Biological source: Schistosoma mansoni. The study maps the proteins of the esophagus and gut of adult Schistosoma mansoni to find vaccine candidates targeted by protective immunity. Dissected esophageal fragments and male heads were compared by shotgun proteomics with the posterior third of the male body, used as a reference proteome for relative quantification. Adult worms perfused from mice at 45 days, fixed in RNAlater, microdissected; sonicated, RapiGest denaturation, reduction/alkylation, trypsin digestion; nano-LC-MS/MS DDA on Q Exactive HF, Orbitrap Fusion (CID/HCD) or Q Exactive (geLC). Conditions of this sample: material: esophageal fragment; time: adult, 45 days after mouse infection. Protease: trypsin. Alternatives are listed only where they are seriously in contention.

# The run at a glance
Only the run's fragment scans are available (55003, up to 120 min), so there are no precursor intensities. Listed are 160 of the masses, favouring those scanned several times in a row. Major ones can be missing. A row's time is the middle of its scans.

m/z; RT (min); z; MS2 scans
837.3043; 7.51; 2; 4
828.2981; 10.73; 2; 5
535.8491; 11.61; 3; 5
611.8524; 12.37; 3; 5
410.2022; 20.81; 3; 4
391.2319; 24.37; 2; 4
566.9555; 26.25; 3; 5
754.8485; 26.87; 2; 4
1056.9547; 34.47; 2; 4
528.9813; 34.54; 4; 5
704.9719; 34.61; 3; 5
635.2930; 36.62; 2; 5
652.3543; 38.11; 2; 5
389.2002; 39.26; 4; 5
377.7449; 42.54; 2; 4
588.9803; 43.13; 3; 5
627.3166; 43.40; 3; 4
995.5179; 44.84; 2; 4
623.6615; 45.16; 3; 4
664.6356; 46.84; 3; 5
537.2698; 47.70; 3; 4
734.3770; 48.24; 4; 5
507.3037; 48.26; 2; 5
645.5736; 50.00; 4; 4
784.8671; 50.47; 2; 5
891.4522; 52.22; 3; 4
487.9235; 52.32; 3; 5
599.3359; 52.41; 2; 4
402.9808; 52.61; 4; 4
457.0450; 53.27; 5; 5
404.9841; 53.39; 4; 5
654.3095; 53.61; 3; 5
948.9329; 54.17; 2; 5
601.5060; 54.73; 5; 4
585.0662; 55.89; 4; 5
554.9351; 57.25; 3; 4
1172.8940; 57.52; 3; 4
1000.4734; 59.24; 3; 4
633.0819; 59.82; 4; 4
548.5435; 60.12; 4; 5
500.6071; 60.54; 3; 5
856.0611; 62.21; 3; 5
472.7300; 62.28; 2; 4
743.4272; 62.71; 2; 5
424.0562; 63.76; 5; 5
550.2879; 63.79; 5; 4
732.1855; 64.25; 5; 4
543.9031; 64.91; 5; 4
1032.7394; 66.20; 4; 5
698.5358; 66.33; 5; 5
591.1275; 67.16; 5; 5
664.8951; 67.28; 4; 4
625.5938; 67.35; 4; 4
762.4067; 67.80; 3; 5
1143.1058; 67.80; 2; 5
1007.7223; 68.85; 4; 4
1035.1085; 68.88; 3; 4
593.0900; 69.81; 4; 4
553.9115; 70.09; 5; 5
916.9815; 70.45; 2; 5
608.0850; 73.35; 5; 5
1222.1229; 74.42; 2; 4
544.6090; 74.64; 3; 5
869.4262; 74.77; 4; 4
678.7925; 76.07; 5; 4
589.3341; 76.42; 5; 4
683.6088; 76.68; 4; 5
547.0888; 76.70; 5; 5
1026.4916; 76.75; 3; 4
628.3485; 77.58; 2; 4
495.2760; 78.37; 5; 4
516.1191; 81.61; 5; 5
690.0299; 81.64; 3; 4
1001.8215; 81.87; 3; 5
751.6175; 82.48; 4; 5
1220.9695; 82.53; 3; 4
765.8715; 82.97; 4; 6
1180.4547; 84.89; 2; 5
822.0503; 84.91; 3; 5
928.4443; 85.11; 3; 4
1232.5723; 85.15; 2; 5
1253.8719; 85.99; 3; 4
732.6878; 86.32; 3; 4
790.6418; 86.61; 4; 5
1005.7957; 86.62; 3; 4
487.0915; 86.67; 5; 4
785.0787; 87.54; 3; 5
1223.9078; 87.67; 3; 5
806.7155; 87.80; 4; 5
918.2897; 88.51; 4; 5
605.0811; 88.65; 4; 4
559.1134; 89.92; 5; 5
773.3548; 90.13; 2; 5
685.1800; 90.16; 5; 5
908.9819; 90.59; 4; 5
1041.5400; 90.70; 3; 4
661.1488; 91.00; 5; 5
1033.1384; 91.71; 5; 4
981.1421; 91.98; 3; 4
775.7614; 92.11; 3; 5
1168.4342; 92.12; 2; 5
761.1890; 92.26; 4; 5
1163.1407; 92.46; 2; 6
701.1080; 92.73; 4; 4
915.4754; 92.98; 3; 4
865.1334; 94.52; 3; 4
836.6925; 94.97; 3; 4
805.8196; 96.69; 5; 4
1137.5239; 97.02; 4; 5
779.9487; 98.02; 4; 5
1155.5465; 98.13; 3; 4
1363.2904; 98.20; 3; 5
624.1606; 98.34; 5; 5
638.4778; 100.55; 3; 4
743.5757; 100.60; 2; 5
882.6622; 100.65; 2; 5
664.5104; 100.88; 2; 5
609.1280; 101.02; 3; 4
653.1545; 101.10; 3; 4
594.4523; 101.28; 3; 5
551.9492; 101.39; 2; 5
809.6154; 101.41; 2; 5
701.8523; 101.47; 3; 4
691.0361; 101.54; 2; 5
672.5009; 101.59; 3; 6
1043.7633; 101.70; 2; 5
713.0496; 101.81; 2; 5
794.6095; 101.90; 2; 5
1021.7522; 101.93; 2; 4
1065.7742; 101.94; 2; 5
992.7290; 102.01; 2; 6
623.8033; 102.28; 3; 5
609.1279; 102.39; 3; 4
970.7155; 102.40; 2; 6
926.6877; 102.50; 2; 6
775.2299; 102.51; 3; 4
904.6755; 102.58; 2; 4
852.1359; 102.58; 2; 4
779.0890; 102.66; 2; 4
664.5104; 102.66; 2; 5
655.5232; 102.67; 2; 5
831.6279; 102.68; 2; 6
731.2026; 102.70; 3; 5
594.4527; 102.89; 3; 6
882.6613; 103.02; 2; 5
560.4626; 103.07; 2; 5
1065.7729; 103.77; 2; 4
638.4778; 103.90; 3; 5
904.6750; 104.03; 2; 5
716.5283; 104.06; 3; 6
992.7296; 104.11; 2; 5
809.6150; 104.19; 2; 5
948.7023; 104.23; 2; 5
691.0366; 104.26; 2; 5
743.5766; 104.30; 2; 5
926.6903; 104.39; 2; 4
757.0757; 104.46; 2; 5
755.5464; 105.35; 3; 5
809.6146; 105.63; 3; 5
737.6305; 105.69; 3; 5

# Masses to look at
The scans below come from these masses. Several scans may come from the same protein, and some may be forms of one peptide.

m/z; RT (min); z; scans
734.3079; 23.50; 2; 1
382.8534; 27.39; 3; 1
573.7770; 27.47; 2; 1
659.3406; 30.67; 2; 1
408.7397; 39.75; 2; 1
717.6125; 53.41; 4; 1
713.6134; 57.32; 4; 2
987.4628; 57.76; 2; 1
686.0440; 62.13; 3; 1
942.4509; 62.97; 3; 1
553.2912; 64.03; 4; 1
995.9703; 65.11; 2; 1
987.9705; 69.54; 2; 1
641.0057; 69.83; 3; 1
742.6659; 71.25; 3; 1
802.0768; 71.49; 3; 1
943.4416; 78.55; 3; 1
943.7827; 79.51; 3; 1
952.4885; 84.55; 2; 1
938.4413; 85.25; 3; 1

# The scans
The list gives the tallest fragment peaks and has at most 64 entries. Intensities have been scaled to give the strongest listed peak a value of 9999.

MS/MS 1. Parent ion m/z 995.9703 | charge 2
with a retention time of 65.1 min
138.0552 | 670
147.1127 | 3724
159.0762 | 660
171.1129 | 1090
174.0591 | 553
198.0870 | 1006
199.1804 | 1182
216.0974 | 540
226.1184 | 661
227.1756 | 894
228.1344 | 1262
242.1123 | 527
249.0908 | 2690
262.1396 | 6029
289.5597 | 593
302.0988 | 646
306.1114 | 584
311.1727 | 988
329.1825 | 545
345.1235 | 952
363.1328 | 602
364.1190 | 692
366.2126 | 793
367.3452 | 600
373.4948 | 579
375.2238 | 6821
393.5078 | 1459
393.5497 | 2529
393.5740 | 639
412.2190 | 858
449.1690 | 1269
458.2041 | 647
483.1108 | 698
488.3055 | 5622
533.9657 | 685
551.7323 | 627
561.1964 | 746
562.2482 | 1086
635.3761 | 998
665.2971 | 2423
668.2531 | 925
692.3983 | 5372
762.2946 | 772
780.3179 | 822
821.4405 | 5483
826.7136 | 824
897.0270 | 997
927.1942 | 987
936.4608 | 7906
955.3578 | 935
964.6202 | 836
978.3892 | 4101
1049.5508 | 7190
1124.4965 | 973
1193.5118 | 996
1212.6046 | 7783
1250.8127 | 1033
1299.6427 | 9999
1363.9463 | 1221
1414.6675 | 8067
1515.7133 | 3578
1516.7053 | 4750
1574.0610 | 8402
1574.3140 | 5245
Fragment ions: 147.1127 [y1], 159.0762 [int GT], 171.1129 [b2], 198.0870 [int GGT-H2O], 199.1804 [int LL-CO], 216.0974 [int GGT], 227.1756 [int LL], 228.1344 [b3], 249.0908 [int TM[Oxidation]], 262.1396 [y2], 302.0988 [int DEG], 306.1114 [int GTM[Oxidation]], 311.1727 [b4-H2O], 329.1825 [b4], 363.1328 [int GGTM[Oxidation]], 364.1190 [int M[Oxidation]TD], 375.2238 [y3], 412.2190 [b5-CH4SO], 449.1690 [int DEGF], 458.2041 [b5-H2O], 488.3055 [y4], 635.3761 [y5], 692.3983 [y6], 821.4405 [y7], 936.4608 [y8], 1049.5508 [y9], 1212.6046 [y10], 1299.6427 [y11], 1414.6675 [y12], 1515.7133 [y13], 1516.7053 [y13 isotope]
Ranking:
#1 LGGTM[Oxidation]TDSYLDEGFLLDK (99%)
Protein: T-complex protein 1 subunit beta (G4VQK1)

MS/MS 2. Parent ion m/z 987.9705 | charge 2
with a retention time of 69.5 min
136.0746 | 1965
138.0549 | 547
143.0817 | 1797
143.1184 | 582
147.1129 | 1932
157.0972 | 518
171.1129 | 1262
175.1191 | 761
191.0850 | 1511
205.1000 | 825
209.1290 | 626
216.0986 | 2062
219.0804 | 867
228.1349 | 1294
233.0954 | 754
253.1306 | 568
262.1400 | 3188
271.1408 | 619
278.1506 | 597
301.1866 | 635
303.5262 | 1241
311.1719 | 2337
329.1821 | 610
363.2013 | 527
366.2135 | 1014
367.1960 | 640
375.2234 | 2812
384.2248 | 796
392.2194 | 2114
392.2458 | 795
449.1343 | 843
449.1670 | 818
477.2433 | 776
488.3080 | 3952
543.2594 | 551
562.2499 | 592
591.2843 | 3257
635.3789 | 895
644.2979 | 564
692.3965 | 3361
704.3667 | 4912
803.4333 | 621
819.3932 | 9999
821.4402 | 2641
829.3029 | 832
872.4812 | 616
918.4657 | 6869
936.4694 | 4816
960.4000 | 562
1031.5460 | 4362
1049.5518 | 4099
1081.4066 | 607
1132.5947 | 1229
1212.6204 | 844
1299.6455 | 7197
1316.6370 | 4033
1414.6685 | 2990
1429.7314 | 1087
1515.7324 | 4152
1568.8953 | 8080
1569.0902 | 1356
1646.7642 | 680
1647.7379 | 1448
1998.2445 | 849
Compared with scan 1, the neutral mass is about 16.00 Da lighter. Recurring here: scan 1's y6, y7, y8, y9, y10, y11, y12 and y13.
Fragment ions: 136.0746 [imm Y], 143.1184 [a2], 147.1129 [y1], 171.1129 [b2], 205.1000 [int TM-CO], 216.0986 [int GGT], 228.1349 [b3], 233.0954 [int TM], 262.1400 [y2], 301.1866 [a4], 311.1719 [b4-H2O], 329.1821 [b4], 375.2234 [y3], 449.1670 [int TMTD], 488.3080 [y4], 543.2594 [b6-H2O], 635.3789 [y5], 692.3965 [y6], 803.4333 [y7-H2O], 821.4402 [y7], 918.4657 [y8-H2O], 936.4694 [y8], 1031.5460 [y9-H2O], 1049.5518 [y9], 1212.6204 [y10], 1299.6455 [y11], 1414.6685 [y12], 1515.7324 [y13], 1646.7642 [y14]
Ranking:
#1 LGGTMTDSYLDEGFLLDK (99%)
Protein: T-complex protein 1 subunit beta (G4VQK1)

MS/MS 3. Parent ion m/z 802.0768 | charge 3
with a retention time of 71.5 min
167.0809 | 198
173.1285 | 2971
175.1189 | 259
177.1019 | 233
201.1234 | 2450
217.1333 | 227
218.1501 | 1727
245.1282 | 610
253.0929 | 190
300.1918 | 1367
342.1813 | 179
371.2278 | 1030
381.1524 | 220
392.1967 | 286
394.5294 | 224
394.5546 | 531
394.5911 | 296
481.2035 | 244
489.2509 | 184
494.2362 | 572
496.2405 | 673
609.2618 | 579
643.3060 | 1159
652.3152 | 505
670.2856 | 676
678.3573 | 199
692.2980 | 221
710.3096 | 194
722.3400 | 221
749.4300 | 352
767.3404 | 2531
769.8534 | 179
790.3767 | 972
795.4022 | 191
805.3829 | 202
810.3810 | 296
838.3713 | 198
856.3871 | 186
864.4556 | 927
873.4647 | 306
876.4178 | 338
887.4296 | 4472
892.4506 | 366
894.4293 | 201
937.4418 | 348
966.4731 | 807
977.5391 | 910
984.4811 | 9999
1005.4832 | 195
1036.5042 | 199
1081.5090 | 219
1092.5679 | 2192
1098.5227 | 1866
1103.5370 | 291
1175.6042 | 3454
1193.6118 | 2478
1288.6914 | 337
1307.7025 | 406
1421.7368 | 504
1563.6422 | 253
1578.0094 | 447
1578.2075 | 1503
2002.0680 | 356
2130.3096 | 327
Fragment ions: 173.1285 [a2], 201.1234 [b2], 217.1333 [int PF-CO], 218.1501 [y2], 245.1282 [int PF], 253.0929 [int HD], 300.1918 [b3], 342.1813 [int PPF], 371.2278 [b4], 381.1524 [int GAHD], 392.1967 [int PFF], 481.2035 [int HDLD], 489.2509 [int PPFF], 496.2405 [y4], 643.3060 [y5], 652.3152 [int PPFFY], 670.2856 [int PFFYD], 749.4300 [b8], 767.3404 [int PPFFYD], 790.3767 [y6], 864.4556 [b9], 887.4296 [y7], 966.4731 [y8-H2O], 977.5391 [b10], 984.4811 [y8], 1092.5679 [b11], 1098.5227 [y9], 1175.6042 [b12-H2O], 1193.6118 [b12], 1288.6914 [b13-H2O]
Ranking:
#1 SLVAIGAHDLDTLNPPFFYDAK (99%)
Protein: Phenylalanine--tRNA ligase beta subunit (A0A3Q0KJB0)

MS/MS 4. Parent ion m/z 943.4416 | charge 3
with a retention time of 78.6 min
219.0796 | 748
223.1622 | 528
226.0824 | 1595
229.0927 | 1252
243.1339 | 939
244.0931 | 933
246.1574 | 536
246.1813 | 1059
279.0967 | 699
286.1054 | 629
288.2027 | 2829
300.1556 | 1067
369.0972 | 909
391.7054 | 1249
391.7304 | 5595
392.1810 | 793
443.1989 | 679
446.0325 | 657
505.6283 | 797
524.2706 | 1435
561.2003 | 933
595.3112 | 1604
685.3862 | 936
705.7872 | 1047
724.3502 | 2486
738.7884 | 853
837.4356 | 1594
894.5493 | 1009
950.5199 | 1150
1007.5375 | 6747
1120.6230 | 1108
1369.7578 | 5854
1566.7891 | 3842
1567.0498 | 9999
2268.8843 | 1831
Fragment ions: 219.0796 [b2], 246.1813 [y2], 300.1556 [int IAD], 524.2706 [y4], 595.3112 [y5], 724.3502 [y6], 837.4356 [y7], 950.5199 [y8], 1007.5375 [y9], 1120.6230 [y10]
Ranking:
#1 SMGLDM[Oxidation]NNGVIADMNELGIIEAYDVK (45%)
#2 SMGLDMNNGVIADM[Oxidation]NELGIIEAYDVK (40%)
These differ only in where the modification sits.
Protein: T-complex protein 1 subunit beta (G4VQK1)

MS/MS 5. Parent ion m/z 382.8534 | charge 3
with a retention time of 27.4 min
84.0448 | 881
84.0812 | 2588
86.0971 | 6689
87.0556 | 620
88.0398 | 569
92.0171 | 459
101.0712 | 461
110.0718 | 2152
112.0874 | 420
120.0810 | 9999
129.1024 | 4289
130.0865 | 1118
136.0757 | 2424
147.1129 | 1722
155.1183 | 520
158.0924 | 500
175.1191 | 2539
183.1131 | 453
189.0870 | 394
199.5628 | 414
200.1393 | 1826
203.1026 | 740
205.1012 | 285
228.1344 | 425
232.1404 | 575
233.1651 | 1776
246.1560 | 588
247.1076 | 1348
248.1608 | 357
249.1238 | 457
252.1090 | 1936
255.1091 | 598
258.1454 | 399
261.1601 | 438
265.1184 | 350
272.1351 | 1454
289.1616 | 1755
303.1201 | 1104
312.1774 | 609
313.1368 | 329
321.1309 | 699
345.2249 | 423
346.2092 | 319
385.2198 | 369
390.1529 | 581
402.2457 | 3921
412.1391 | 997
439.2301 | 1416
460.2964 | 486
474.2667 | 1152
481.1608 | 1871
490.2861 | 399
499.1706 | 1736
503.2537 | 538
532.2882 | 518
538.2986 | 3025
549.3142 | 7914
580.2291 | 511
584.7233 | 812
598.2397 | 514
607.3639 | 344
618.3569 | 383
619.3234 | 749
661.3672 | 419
Fragment ions: 86.0971 [imm L/I], 87.0556 [imm N], 110.0718 [imm H], 112.0874 [imm R-NH3], 120.0810 [imm F], 158.0924 [y1-NH3], 175.1191 [y1], 200.1393 [int IN-CO], 228.1344 [int IN], 233.1651 [int FI-CO], 252.1090 [b2], 261.1601 [int FI], 272.1351 [y2-NH3], 289.1616 [y2], 385.2198 [y3-NH3], 402.2457 [y3], 412.1391 [b3], 481.1608 [b4-H2O], 499.1706 [b4], 532.2882 [y4-NH3], 549.3142 [y4], 580.2291 [b5-H2O], 598.2397 [b5]
Ranking:
#1 HNC[Carbamidomethyl]SVFINR (99%)
Protein: T-complex protein 1 subunit beta (G4VQK1)

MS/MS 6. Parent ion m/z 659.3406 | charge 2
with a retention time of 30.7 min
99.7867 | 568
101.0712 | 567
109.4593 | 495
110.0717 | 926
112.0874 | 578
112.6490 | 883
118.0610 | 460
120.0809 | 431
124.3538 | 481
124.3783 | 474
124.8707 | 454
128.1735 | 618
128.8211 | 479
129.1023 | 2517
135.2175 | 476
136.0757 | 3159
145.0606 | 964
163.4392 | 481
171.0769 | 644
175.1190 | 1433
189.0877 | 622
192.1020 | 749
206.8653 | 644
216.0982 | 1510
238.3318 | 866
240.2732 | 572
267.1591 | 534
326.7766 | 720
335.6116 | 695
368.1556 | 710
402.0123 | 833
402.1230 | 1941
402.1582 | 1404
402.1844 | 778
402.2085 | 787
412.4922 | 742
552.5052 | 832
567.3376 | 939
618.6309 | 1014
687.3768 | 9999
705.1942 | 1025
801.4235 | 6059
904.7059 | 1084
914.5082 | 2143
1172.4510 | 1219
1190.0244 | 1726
Fragment ions: 112.0874 [imm R-NH3], 145.0606 [b2], 175.1190 [y1], 216.0982 [b3], 687.3768 [y6], 801.4235 [y7], 914.5082 [y8]
Ranking:
#1 SGASTLNPTINSR (99%)
Protein: YTH domain-containing protein (A0A5K4F7N4)

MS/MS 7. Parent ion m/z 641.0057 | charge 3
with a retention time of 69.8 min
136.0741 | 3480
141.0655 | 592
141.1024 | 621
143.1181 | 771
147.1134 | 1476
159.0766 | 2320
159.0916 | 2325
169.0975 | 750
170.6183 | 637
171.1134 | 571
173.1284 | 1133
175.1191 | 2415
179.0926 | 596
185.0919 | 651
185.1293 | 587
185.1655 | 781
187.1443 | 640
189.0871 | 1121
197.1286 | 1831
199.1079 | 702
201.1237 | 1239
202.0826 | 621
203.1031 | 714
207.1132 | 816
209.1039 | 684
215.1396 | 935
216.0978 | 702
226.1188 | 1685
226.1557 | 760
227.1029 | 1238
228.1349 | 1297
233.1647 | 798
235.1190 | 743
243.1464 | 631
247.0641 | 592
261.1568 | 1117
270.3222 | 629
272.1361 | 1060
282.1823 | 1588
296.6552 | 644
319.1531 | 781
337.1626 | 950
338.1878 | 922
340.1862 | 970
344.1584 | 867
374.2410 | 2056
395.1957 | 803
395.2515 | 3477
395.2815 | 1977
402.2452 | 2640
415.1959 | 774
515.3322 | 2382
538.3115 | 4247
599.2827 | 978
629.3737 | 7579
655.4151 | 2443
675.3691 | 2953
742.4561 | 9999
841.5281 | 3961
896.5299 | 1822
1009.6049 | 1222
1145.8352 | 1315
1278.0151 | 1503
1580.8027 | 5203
Fragment ions: 175.1191 [y1], 272.1361 [y2-NH3], 402.2452 [y3], 515.3322 [y4], 629.3737 [y5], 742.4561 [y6], 841.5281 [y7]
Ranking:
#1 QLGTSFSETEVINLLNR (90%)
Protein: Phenylalanine--tRNA ligase beta subunit (A0A3Q0KJB0)

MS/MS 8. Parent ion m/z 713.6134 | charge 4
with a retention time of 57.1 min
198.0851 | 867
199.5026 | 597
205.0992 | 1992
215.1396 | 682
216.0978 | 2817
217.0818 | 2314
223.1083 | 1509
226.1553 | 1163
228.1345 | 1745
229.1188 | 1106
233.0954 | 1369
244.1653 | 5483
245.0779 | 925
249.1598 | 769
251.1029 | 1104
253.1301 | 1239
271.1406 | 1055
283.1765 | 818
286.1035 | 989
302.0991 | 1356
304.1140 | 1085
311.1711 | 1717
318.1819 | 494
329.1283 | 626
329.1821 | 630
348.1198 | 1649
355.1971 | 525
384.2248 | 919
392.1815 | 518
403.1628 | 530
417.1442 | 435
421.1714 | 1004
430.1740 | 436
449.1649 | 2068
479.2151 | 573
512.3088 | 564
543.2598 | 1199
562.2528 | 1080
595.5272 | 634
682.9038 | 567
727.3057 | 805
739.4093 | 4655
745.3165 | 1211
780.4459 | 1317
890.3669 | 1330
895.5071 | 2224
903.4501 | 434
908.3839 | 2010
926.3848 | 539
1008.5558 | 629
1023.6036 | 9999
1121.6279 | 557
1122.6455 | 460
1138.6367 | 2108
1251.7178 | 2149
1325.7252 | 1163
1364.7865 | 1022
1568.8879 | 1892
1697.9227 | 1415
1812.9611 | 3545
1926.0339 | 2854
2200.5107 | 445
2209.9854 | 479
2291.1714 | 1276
Relative to scan 2, this peptide measures about 876.50 Da heavier. The peaks in common include scan 2's b3 and b4. Shifted by that mass: scan 2's y1 to 1023.6036 (y9 here), y2 to 1138.6367 (y10 here), y3 to 1251.7178 (y11 here), y4 to 1364.7865 (y12 here), y6 to 1568.8879 (y14 here).
Fragment ions: 198.0851 [int GGT-H2O], 205.0992 [int GF], 216.0978 [int GGT], 217.0818 [int TD], 223.1083 [int SY-CO], 226.1553 [y2-H2O], 228.1345 [b3], 229.1188 [int LD], 233.0954 [int TM], 244.1653 [y2], 245.0779 [int DE], 251.1029 [int SY], 271.1406 [int GVN], 286.1035 [int TDS-H2O], 302.0991 [int DEG], 304.1140 [int TDS], 311.1711 [b4-H2O], 318.1819 [int GFL], 329.1821 [b4], 348.1198 [int MTD], 355.1971 [y3-NH3], 392.1815 [int YLD], 449.1649 [int DEGF], 479.2151 [int DSYL], 512.3088 [y9²⁺], 543.2598 [b6-H2O], 682.9038 [y12²⁺], 739.4093 [y7], 745.3165 [b8-H2O], 895.5071 [y8], 908.3839 [b9-H2O], 926.3848 [b9], 1023.6036 [y9], 1138.6367 [y10], 1251.7178 [y11], 1364.7865 [y12], 1568.8879 [y14], 1697.9227 [y15], 1812.9611 [y16], 1926.0339 [y17], 2291.1714 [y20]
Ranking:
#1 LGGTMTDSYLDEGFLLDKRPGVNQPK (99%)
Protein: T-complex protein 1 subunit beta (G4VQK1)

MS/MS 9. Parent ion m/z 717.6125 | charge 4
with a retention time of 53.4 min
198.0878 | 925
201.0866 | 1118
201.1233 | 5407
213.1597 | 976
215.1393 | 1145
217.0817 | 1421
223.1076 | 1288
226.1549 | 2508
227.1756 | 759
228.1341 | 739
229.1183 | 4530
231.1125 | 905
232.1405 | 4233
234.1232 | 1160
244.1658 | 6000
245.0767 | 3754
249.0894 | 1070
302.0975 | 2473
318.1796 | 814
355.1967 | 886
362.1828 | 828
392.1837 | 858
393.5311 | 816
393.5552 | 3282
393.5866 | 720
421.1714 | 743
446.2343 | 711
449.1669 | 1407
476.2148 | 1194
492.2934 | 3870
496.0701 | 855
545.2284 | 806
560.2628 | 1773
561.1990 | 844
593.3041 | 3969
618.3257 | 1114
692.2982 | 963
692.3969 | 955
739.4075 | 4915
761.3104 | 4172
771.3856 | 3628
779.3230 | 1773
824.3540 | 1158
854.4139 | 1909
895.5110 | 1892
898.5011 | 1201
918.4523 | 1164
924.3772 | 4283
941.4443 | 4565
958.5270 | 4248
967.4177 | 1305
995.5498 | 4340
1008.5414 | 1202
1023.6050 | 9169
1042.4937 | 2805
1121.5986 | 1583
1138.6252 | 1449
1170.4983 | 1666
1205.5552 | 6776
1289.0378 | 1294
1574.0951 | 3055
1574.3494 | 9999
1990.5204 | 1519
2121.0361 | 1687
Against scan 8, this peptide measures about 16.00 Da heavier. Shared peaks include scan 8's b3, y2, y7, y8, y9 and y10.
Fragment ions: 226.1549 [y2-H2O], 228.1341 [b3], 244.1658 [y2], 302.0975 [int DEG], 318.1796 [int GFL], 355.1967 [y3-NH3], 392.1837 [int YLD], 449.1669 [int DEGF], 476.2148 [b5], 593.3041 [int PGVNQP], 692.2982 [b7], 739.4075 [y7], 761.3104 [b8-H2O], 779.3230 [b8], 895.5110 [y8], 924.3772 [b9-H2O], 1023.6050 [y9], 1121.5986 [y10-NH3], 1138.6252 [y10], 1170.4983 [b11]
Ranking:
#1 LGGTM[Oxidation]TDSYLDEGFLLDKRPGVNQPK (90%)
Protein: T-complex protein 1 subunit beta (G4VQK1)

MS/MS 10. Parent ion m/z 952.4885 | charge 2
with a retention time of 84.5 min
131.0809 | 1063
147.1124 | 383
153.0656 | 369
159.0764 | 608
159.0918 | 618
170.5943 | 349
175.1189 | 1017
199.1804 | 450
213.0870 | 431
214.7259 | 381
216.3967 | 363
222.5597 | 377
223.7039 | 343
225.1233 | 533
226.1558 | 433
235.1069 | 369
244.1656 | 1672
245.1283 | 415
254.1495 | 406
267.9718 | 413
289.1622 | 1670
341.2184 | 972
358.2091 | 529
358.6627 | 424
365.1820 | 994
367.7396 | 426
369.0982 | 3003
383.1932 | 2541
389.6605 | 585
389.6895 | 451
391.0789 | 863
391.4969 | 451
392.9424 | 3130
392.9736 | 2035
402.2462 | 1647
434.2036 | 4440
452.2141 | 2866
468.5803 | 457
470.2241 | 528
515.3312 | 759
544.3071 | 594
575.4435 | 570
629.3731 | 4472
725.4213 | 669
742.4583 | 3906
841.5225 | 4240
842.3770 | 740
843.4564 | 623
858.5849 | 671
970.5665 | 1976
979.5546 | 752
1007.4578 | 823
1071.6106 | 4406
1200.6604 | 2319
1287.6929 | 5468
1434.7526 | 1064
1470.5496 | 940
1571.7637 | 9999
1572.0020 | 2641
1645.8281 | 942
Compared with scan 7, this peptide measures about 17.03 Da lighter. The peaks in common include that scan's y1, y3, y4, y5, y6 and y7.
Fragment ions: 131.0809 [int GT-CO], 159.0764 [int GT], 175.1189 [y1], 225.1233 [b2], 235.1069 [int SF], 254.1495 [a3], 289.1622 [y2], 341.2184 [int INL], 365.1820 [b4-H2O], 383.1932 [b4], 402.2462 [y3], 452.2141 [b5-H2O], 470.2241 [b5], 515.3312 [y4], 629.3731 [y5], 742.4583 [y6], 841.5225 [y7], 970.5665 [y8], 1071.6106 [y9], 1200.6604 [y10], 1287.6929 [y11], 1434.7526 [y12]
Ranking:
#1 [Gln->pyro-Glu]-QLGTSFSETEVINLLNR (99%)
Protein: Phenylalanine--tRNA ligase beta subunit (A0A3Q0KJB0)

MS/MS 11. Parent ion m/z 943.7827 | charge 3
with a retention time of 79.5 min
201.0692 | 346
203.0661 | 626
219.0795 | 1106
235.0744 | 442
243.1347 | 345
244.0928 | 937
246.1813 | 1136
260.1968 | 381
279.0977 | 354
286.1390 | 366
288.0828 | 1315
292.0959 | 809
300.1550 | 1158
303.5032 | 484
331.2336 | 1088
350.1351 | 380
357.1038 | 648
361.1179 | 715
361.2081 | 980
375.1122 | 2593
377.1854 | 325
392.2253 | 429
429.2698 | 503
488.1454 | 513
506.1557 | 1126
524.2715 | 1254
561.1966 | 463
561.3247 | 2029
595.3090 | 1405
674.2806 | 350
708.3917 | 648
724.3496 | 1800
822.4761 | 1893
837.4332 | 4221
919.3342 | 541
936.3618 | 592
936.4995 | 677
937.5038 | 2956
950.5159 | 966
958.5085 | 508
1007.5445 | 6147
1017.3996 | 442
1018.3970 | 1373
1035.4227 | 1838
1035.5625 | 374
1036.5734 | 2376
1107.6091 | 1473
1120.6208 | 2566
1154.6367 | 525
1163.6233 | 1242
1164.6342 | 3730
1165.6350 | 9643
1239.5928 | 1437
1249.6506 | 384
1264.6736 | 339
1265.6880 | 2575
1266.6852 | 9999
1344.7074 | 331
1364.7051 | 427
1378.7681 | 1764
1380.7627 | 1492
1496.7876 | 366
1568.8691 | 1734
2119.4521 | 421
Fragment ions: 235.0744 [b2], 246.1813 [y2], 286.1390 [int GLD], 292.0959 [b3], 300.1550 [int IAD], 350.1351 [int AYD], 361.1179 [int DMN], 361.2081 [y3], 524.2715 [y4], 595.3090 [y5], 724.3496 [y6], 837.4332 [y7], 919.3342 [b9-NH3], 936.3618 [b9], 950.5159 [y8], 1007.5445 [y9], 1018.3970 [b10-NH3], 1035.4227 [b10], 1120.6208 [y10]
Ranking:
#1 SM[Oxidation]GLDMNNGVIADMNELGIIEAYDVK picked at isotope +1 (65%)
#2 SM[Oxidation]GLDMNNGVIADMN[Deamidated]ELGIIEAYDVK (15%)
#3 SMGLDM[Oxidation]NNGVIADMNELGIIEAYDVK picked at isotope +1 (15%)
Protein: T-complex protein 1 subunit beta (G4VQK1)

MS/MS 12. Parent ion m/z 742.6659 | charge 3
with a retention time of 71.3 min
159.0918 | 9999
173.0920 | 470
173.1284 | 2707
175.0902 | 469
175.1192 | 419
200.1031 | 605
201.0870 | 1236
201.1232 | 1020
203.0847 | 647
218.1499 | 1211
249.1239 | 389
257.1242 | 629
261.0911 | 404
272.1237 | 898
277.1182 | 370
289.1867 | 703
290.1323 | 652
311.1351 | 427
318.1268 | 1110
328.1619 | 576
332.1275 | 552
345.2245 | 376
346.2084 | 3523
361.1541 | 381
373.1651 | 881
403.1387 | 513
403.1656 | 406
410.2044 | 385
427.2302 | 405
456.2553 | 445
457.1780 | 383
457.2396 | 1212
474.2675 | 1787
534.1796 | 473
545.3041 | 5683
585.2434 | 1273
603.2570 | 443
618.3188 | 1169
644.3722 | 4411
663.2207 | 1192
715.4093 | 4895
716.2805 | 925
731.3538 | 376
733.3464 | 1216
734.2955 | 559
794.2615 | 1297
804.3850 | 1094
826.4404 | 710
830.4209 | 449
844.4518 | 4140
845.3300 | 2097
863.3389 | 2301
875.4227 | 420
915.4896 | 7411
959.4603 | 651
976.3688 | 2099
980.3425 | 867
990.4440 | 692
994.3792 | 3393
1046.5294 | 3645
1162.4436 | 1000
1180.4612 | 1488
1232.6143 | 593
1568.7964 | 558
Fragment ions: 159.0918 [imm W], 173.0920 [int AE-CO], 173.1284 [a2], 175.0902 [int AM-CO], 200.1031 [int AQ], 201.0870 [int AE], 201.1232 [b2], 203.0847 [int AM], 218.1499 [y2], 257.1242 [int AQG], 261.0911 [int ME], 272.1237 [int AEA], 289.1867 [y3], 290.1323 [int MW-CO], 318.1268 [int MW], 328.1619 [int AQGA], 332.1275 [int AME], 346.2084 [y4], 361.1541 [b3], 403.1656 [int MAEA], 457.2396 [y5-NH3], 474.2675 [y5], 545.3041 [y6], 585.2434 [b7-H2O], 603.2570 [b7], 644.3722 [y7], 715.4093 [y8], 716.2805 [b8-H2O], 734.2955 [b8], 826.4404 [y9-H2O], 844.4518 [y9], 845.3300 [b9-H2O], 863.3389 [b9], 915.4896 [y10], 976.3688 [b10-H2O], 994.3792 [b10], 1046.5294 [y11], 1162.4436 [b11-H2O], 1180.4612 [b11], 1232.6143 [y12]
Ranking:
#1 TVC[Carbamidomethyl]GGGAMEMWMAEAVAQGAAK (99%)
Protein: T-complex protein 1 subunit beta (G4VQK1)

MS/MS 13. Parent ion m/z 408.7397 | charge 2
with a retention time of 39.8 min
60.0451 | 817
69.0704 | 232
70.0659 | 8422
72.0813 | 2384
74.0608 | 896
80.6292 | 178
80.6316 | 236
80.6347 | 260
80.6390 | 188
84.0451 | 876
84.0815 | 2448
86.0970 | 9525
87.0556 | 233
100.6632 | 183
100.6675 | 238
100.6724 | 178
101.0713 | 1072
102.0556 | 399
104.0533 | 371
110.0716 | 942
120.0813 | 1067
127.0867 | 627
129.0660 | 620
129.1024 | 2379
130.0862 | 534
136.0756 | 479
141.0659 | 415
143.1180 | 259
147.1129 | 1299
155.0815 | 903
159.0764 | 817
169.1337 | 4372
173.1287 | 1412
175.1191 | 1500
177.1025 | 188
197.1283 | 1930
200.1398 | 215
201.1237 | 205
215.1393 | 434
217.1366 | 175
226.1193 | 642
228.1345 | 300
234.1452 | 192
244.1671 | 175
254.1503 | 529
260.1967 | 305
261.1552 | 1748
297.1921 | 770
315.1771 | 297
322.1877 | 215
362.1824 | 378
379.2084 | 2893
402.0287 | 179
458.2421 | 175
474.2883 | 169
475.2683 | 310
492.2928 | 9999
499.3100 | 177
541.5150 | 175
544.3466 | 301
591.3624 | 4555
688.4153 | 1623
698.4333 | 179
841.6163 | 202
Fragment ions: 70.0659 [imm P], 72.0813 [imm V], 86.0970 [imm L/I], 101.0713 [a2], 120.0813 [imm F], 127.0867 [int GP-CO], 129.0660 [b2], 155.0815 [int GP], 169.1337 [int PV-CO], 175.1191 [y1], 197.1283 [int PV], 226.1193 [b3], 254.1503 [int GPV], 322.1877 [y2], 362.1824 [y3-NH3], 379.2084 [y3], 475.2683 [y4-NH3], 492.2928 [y4], 591.3624 [y5], 688.4153 [y6]
Ranking:
#1 AGPVIGFR (99%)
Protein: Putative rna recognition motif containing protein (G4VFB6)

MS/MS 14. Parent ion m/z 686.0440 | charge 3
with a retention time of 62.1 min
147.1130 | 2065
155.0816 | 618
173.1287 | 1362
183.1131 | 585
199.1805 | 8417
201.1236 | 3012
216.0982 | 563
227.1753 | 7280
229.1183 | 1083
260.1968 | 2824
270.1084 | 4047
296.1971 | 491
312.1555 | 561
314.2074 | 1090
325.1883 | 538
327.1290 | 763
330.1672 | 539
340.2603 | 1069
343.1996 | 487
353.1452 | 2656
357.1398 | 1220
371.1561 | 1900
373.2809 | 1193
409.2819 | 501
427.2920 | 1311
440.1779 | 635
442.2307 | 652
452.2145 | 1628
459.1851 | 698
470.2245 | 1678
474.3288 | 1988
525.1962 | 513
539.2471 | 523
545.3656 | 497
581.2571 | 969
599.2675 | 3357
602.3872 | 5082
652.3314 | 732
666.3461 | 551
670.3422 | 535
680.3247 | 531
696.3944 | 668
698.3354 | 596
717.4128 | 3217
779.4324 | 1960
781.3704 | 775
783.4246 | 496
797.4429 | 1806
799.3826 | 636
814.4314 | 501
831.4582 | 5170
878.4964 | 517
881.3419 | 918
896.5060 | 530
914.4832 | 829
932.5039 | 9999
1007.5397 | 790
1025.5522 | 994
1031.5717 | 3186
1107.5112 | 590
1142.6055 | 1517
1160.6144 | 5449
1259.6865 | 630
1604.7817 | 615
Fragment ions: 147.1130 [y1], 155.0816 [int PG], 173.1287 [int LS-CO], 183.1131 [int LS-H2O], 199.1805 [a2], 201.1236 [int LS], 216.0982 [int TN], 227.1753 [b2], 229.1183 [int VE], 260.1968 [y2], 270.1084 [int PGD], 296.1971 [int LLS-H2O], 312.1555 [int TVE-H2O], 314.2074 [int LLS], 330.1672 [int TVE], 340.2603 [b3], 343.1996 [int GATI], 357.1398 [int SPGD], 371.1561 [int PGDT], 373.2809 [y3], 409.2819 [b4-H2O], 427.2920 [b4], 470.2245 [int PGDTV], 474.3288 [y4], 545.3656 [y5], 599.2675 [int PGDTVE], 602.3872 [y6], 696.3944 [b7], 717.4128 [y7], 779.4324 [b8-H2O], 797.4429 [b8], 814.4314 [y8-NH3], 831.4582 [y8], 878.4964 [b9-H2O], 896.5060 [b9], 932.5039 [y9], 1007.5397 [b10-H2O], 1025.5522 [b10], 1031.5717 [y10], 1142.6055 [y11-H2O], 1160.6144 [y11], 1259.6865 [y12]
Ranking:
#1 ILLSPGDTVEVTNDGATILK (99%)
Protein: T-complex protein 1 subunit beta (G4VQK1)

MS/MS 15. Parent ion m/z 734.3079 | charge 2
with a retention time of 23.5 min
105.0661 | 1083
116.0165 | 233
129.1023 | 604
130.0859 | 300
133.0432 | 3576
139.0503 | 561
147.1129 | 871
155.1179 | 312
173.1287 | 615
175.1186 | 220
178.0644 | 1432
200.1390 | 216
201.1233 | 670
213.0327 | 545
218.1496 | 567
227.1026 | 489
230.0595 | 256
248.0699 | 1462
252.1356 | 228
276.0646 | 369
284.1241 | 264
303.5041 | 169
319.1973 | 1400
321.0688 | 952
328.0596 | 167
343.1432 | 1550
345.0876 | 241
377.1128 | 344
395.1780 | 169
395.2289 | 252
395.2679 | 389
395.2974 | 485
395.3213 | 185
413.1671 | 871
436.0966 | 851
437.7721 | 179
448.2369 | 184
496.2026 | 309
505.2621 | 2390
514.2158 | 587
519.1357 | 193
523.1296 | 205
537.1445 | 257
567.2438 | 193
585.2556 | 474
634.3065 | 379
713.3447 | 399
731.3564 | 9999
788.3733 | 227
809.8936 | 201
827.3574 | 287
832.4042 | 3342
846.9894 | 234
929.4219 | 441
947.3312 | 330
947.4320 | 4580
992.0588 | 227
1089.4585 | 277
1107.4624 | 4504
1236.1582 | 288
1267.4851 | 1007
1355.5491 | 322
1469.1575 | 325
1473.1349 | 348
Fragment ions: 129.1023 [y1-H2O], 130.0859 [y1-NH3], 133.0432 [imm C(cam)], 147.1129 [y1], 173.1287 [a2], 200.1390 [y2-H2O], 201.1233 [b2], 218.1496 [y2], 227.1026 [int PE], 230.0595 [int SC[Carbamidomethyl]-H2O], 248.0699 [int SC[Carbamidomethyl]], 276.0646 [int C[Carbamidomethyl]D], 284.1241 [int PEG], 319.1973 [y3], 321.0688 [int C[Carbamidomethyl]C[Carbamidomethyl]], 343.1432 [b3-H2O], 377.1128 [int C[Carbamidomethyl]DT], 413.1671 [int PEGE], 436.0966 [int C[Carbamidomethyl]C[Carbamidomethyl]D], 448.2369 [y4], 505.2621 [y5], 514.2158 [int PEGET], 523.1296 [int SC[Carbamidomethyl]C[Carbamidomethyl]D], 537.1445 [int C[Carbamidomethyl]C[Carbamidomethyl]DT], 585.2556 [int PEGETA], 634.3065 [y6], 713.3447 [y7-H2O], 731.3564 [y7], 832.4042 [y8], 929.4219 [y9-H2O], 947.4320 [y9], 1089.4585 [y10-H2O], 1107.4624 [y10], 1267.4851 [y11]
Ranking:
#1 LSC[Carbamidomethyl]C[Carbamidomethyl]DTPEGETAK (99%)
Protein: Putative transmembrane 4 superfamily member (G4VFD9)

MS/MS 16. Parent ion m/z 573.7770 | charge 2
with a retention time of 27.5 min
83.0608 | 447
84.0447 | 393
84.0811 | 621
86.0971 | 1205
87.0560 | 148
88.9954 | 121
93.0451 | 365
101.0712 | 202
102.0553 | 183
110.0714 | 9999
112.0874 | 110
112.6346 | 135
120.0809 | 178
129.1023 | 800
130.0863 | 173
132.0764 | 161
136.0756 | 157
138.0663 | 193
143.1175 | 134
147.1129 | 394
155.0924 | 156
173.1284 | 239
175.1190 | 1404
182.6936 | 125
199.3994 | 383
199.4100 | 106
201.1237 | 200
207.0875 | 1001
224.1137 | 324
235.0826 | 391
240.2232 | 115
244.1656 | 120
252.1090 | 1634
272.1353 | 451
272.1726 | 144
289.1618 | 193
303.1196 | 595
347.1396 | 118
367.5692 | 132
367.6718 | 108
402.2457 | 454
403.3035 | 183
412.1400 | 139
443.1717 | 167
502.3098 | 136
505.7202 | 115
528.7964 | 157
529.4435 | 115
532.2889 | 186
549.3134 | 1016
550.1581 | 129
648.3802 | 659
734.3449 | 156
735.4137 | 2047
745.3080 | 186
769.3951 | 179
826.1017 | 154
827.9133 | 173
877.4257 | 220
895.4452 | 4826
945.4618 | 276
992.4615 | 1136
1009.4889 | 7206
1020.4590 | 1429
The same neutral mass as scan 5, at another charge and at about the same time. Shared peaks include scan 5's b2, b3, y1, y2, y3 and y4.
Fragment ions: 86.0971 [imm L/I], 87.0560 [imm N], 110.0714 [imm H], 112.0874 [imm R-NH3], 120.0809 [imm F], 175.1190 [y1], 224.1137 [a2], 235.0826 [b2-NH3], 252.1090 [b2], 272.1353 [y2-NH3], 289.1618 [y2], 347.1396 [int C[Carbamidomethyl]SV], 402.2457 [y3], 412.1400 [b3], 532.2889 [y4-NH3], 549.3134 [y4], 648.3802 [y5], 735.4137 [y6], 745.3080 [b6], 895.4452 [y7], 992.4615 [y8-NH3], 1009.4889 [y8]
Ranking:
#1 HNC[Carbamidomethyl]SVFINR (99%)
Protein: T-complex protein 1 subunit beta (G4VQK1)

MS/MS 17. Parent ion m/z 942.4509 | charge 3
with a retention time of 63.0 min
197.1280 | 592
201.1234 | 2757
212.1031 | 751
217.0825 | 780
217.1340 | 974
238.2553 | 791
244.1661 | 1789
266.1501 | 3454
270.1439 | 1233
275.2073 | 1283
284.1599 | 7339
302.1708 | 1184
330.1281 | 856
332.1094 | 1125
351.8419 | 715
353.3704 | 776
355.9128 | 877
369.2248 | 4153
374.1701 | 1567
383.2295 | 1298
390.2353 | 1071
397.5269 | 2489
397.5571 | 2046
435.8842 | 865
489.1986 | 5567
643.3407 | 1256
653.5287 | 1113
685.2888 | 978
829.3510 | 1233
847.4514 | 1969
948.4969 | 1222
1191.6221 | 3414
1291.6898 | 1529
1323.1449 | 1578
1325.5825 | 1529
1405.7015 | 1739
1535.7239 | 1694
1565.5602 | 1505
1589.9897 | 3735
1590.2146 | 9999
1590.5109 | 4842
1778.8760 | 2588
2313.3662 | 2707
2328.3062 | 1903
Fragment ions: 201.1234 [b2], 275.2073 [y2], 284.1599 [b3-H2O], 302.1708 [b3], 330.1281 [int DVD], 332.1094 [int SED], 374.1701 [int PFE], 383.2295 [b4-H2O], 390.2353 [y3], 489.1986 [int DPFE], 847.4514 [y7], 948.4969 [y8], 1191.6221 [y11], 1778.8760 [y16]
Ranking:
#1 ISTVTSEDVDPFEDVTAATNEITDKK (90%)
Protein: YTH domain-containing protein (A0A5K4F7N4)

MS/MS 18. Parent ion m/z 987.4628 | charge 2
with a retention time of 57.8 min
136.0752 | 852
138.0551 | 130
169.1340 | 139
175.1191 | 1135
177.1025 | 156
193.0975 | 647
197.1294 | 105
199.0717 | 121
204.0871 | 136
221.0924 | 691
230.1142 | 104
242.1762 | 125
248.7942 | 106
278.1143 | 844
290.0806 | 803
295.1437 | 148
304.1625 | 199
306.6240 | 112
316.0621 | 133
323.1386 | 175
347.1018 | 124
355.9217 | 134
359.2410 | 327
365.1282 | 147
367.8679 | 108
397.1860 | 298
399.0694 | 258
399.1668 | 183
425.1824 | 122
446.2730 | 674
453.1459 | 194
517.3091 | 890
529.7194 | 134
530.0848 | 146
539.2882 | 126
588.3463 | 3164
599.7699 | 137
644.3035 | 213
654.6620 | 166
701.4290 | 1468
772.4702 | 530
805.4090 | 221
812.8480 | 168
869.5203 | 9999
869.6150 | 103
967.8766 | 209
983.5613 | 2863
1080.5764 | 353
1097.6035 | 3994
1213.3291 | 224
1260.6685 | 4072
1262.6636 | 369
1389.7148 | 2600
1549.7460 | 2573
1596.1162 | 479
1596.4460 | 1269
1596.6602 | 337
Fragment ions: 136.0752 [imm Y], 175.1191 [y1], 193.0975 [a2], 221.0924 [b2], 230.1142 [int AAS], 278.1143 [b3], 290.0806 [int C[Carbamidomethyl]E], 359.2410 [y3], 365.1282 [int GFC[Carbamidomethyl]], 397.1860 [a4], 425.1824 [b4], 446.2730 [y4], 453.1459 [int C[Carbamidomethyl]EY], 517.3091 [y5], 588.3463 [y6], 701.4290 [y7], 772.4702 [y8], 869.5203 [y9], 983.5613 [y10], 1080.5764 [y11-NH3], 1097.6035 [y11], 1260.6685 [y12], 1389.7148 [y13], 1549.7460 [y14]
Ranking:
#1 GYGFC[Carbamidomethyl]EYNNPAIAASALR (99%)
Protein: Putative rna recognition motif containing protein (G4VFB6)

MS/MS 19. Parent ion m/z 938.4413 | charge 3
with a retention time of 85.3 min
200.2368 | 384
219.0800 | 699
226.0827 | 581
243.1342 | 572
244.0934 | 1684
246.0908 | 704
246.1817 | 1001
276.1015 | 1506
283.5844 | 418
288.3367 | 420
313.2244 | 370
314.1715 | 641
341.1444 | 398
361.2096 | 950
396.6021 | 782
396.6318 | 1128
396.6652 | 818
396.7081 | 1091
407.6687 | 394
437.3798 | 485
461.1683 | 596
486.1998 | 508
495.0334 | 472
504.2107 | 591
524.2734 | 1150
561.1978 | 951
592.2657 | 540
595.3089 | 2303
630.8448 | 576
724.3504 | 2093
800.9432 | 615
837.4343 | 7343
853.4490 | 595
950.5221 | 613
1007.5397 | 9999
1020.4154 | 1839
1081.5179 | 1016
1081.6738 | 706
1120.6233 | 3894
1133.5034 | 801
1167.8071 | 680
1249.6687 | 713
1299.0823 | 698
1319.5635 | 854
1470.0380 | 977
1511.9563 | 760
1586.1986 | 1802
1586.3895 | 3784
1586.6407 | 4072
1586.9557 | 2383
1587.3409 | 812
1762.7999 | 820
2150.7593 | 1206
Fragment ions: 219.0800 [b2], 226.0827 [int NE-H2O], 243.1342 [int EL], 244.0934 [int NE], 246.0908 [int MN], 246.1817 [y2], 276.1015 [b3], 314.1715 [int IEA], 361.2096 [y3], 486.1998 [b5-H2O], 504.2107 [b5], 524.2734 [y4], 595.3089 [y5], 724.3504 [y6], 837.4343 [y7], 950.5221 [y8], 1007.5397 [y9], 1020.4154 [b10], 1081.5179 [y20-NH3²⁺], 1120.6233 [y10], 1133.5034 [b11], 1249.6687 [y11], 1319.5635 [b13]
Ranking:
#1 SMGLDMNN[Deamidated]GVIADMNELGIIEAYDVK (80%)
#2 SMGLDMN[Deamidated]NGVIADMNELGIIEAYDVK (15%)
These differ only in where the modification sits.
Protein: T-complex protein 1 subunit beta (G4VQK1)

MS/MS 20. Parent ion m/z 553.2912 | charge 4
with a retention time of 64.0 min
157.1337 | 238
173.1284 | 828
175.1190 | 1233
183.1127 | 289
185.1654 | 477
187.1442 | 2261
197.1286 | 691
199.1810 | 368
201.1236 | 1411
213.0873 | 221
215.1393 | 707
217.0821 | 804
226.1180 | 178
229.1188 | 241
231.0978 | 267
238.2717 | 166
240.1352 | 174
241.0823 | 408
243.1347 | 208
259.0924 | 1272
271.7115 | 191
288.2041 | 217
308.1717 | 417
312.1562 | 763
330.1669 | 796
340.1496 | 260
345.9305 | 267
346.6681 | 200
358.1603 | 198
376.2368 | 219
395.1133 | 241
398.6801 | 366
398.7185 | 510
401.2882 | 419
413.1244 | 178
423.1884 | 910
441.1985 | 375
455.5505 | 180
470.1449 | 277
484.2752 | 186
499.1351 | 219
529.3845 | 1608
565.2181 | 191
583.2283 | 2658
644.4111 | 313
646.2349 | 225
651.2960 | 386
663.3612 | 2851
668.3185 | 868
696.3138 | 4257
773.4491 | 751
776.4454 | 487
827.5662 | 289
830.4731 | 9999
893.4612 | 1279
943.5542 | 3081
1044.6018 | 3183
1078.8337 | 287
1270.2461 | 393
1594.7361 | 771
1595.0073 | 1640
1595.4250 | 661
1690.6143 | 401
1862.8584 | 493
Fragment ions: 173.1284 [int VT-CO], 175.1190 [y1], 183.1127 [int VT-H2O], 187.1442 [int TI-CO], 197.1286 [int TI-H2O], 201.1236 [int VT], 215.1393 [int TI], 229.1188 [int DL], 231.0978 [int EE-CO], 241.0823 [int EE-H2O], 243.1347 [int IE], 259.0924 [int EE], 288.2041 [y2], 308.1717 [b3], 312.1562 [int EVT-H2O], 330.1669 [int EVT], 340.1496 [int EEV-H2O], 358.1603 [int EEV], 401.2882 [y3], 413.1244 [int HC[Carbamidomethyl]D], 470.1449 [int GHC[Carbamidomethyl]D], 529.3845 [y4], 565.2181 [b5-H2O], 583.2283 [b5], 644.4111 [y5], 668.3185 [a6], 696.3138 [b6], 773.4491 [y6], 830.4731 [y7], 943.5542 [y8], 1044.6018 [y9]
Ranking:
#1 LGHC[Carbamidomethyl]DLIEEVTIGEDKLLR (99%)
Protein: T-complex protein 1 subunit beta (G4VQK1)

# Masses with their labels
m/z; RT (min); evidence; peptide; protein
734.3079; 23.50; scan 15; LSC[Carbamidomethyl]C[Carbamidomethyl]DTPEGETAK; Putative transmembrane 4 superfamily member (G4VFD9)
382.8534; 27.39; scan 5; HNC[Carbamidomethyl]SVFINR; T-complex protein 1 subunit beta (G4VQK1)
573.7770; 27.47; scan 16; HNC[Carbamidomethyl]SVFINR; T-complex protein 1 subunit beta (G4VQK1)
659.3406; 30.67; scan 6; SGASTLNPTINSR; YTH domain-containing protein (A0A5K4F7N4)
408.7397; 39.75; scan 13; AGPVIGFR; Putative rna recognition motif containing protein (G4VFB6)
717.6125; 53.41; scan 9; LGGTM[Oxidation]TDSYLDEGFLLDKRPGVNQPK; T-complex protein 1 subunit beta (G4VQK1)
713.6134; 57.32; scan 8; LGGTMTDSYLDEGFLLDKRPGVNQPK; T-complex protein 1 subunit beta (G4VQK1)
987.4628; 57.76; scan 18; GYGFC[Carbamidomethyl]EYNNPAIAASALR; Putative rna recognition motif containing protein (G4VFB6)
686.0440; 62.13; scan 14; ILLSPGDTVEVTNDGATILK; T-complex protein 1 subunit beta (G4VQK1)
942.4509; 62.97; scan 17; ISTVTSEDVDPFEDVTAATNEITDKK; YTH domain-containing protein (A0A5K4F7N4)
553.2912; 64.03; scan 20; LGHC[Carbamidomethyl]DLIEEVTIGEDKLLR; T-complex protein 1 subunit beta (G4VQK1)
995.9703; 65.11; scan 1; LGGTM[Oxidation]TDSYLDEGFLLDK; T-complex protein 1 subunit beta (G4VQK1)
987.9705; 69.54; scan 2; LGGTMTDSYLDEGFLLDK; T-complex protein 1 subunit beta (G4VQK1)
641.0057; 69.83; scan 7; QLGTSFSETEVINLLNR; Phenylalanine--tRNA ligase beta subunit (A0A3Q0KJB0)
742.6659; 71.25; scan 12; TVC[Carbamidomethyl]GGGAMEMWMAEAVAQGAAK; T-complex protein 1 subunit beta (G4VQK1)
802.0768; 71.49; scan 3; SLVAIGAHDLDTLNPPFFYDAK; Phenylalanine--tRNA ligase beta subunit (A0A3Q0KJB0)
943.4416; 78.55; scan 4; SMGLDM[Oxidation]NNGVIADMNELGIIEAYDVK (site uncertain); T-complex protein 1 subunit beta (G4VQK1)
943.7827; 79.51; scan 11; SM[Oxidation]GLDMNNGVIADMNELGIIEAYDVK picked at isotope +1 (modification uncertain); T-complex protein 1 subunit beta (G4VQK1)
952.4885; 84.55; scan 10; [Gln->pyro-Glu]-QLGTSFSETEVINLLNR; Phenylalanine--tRNA ligase beta subunit (A0A3Q0KJB0)
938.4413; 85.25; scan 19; SMGLDMNN[Deamidated]GVIADMNELGIIEAYDVK (site uncertain); T-complex protein 1 subunit beta (G4VQK1)

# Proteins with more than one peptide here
- Scans 1, 2, 4, 5, 8, 9, 11, 12, 14, 16, 19 and 20: 7 peptides of T-complex protein 1 subunit beta (G4VQK1). These scans cover residues 4-23, 157-182, 237-245, 295-313, 358-379 and 427-452 of its 485 residues.
- Scans 3, 7 and 10: 2 peptides of Phenylalanine--tRNA ligase beta subunit (A0A3Q0KJB0). These scans cover residues 154-175 and 316-332 of its 612 residues.
- Scans 6 and 17: 2 peptides of YTH domain-containing protein (A0A5K4F7N4). These scans cover residues 102-127 and 466-478 of its 869 residues.
- Scans 13 and 18: 2 peptides of Putative rna recognition motif containing protein (G4VFB6). These scans cover residues 39-46 and 58-75 of its 412 residues.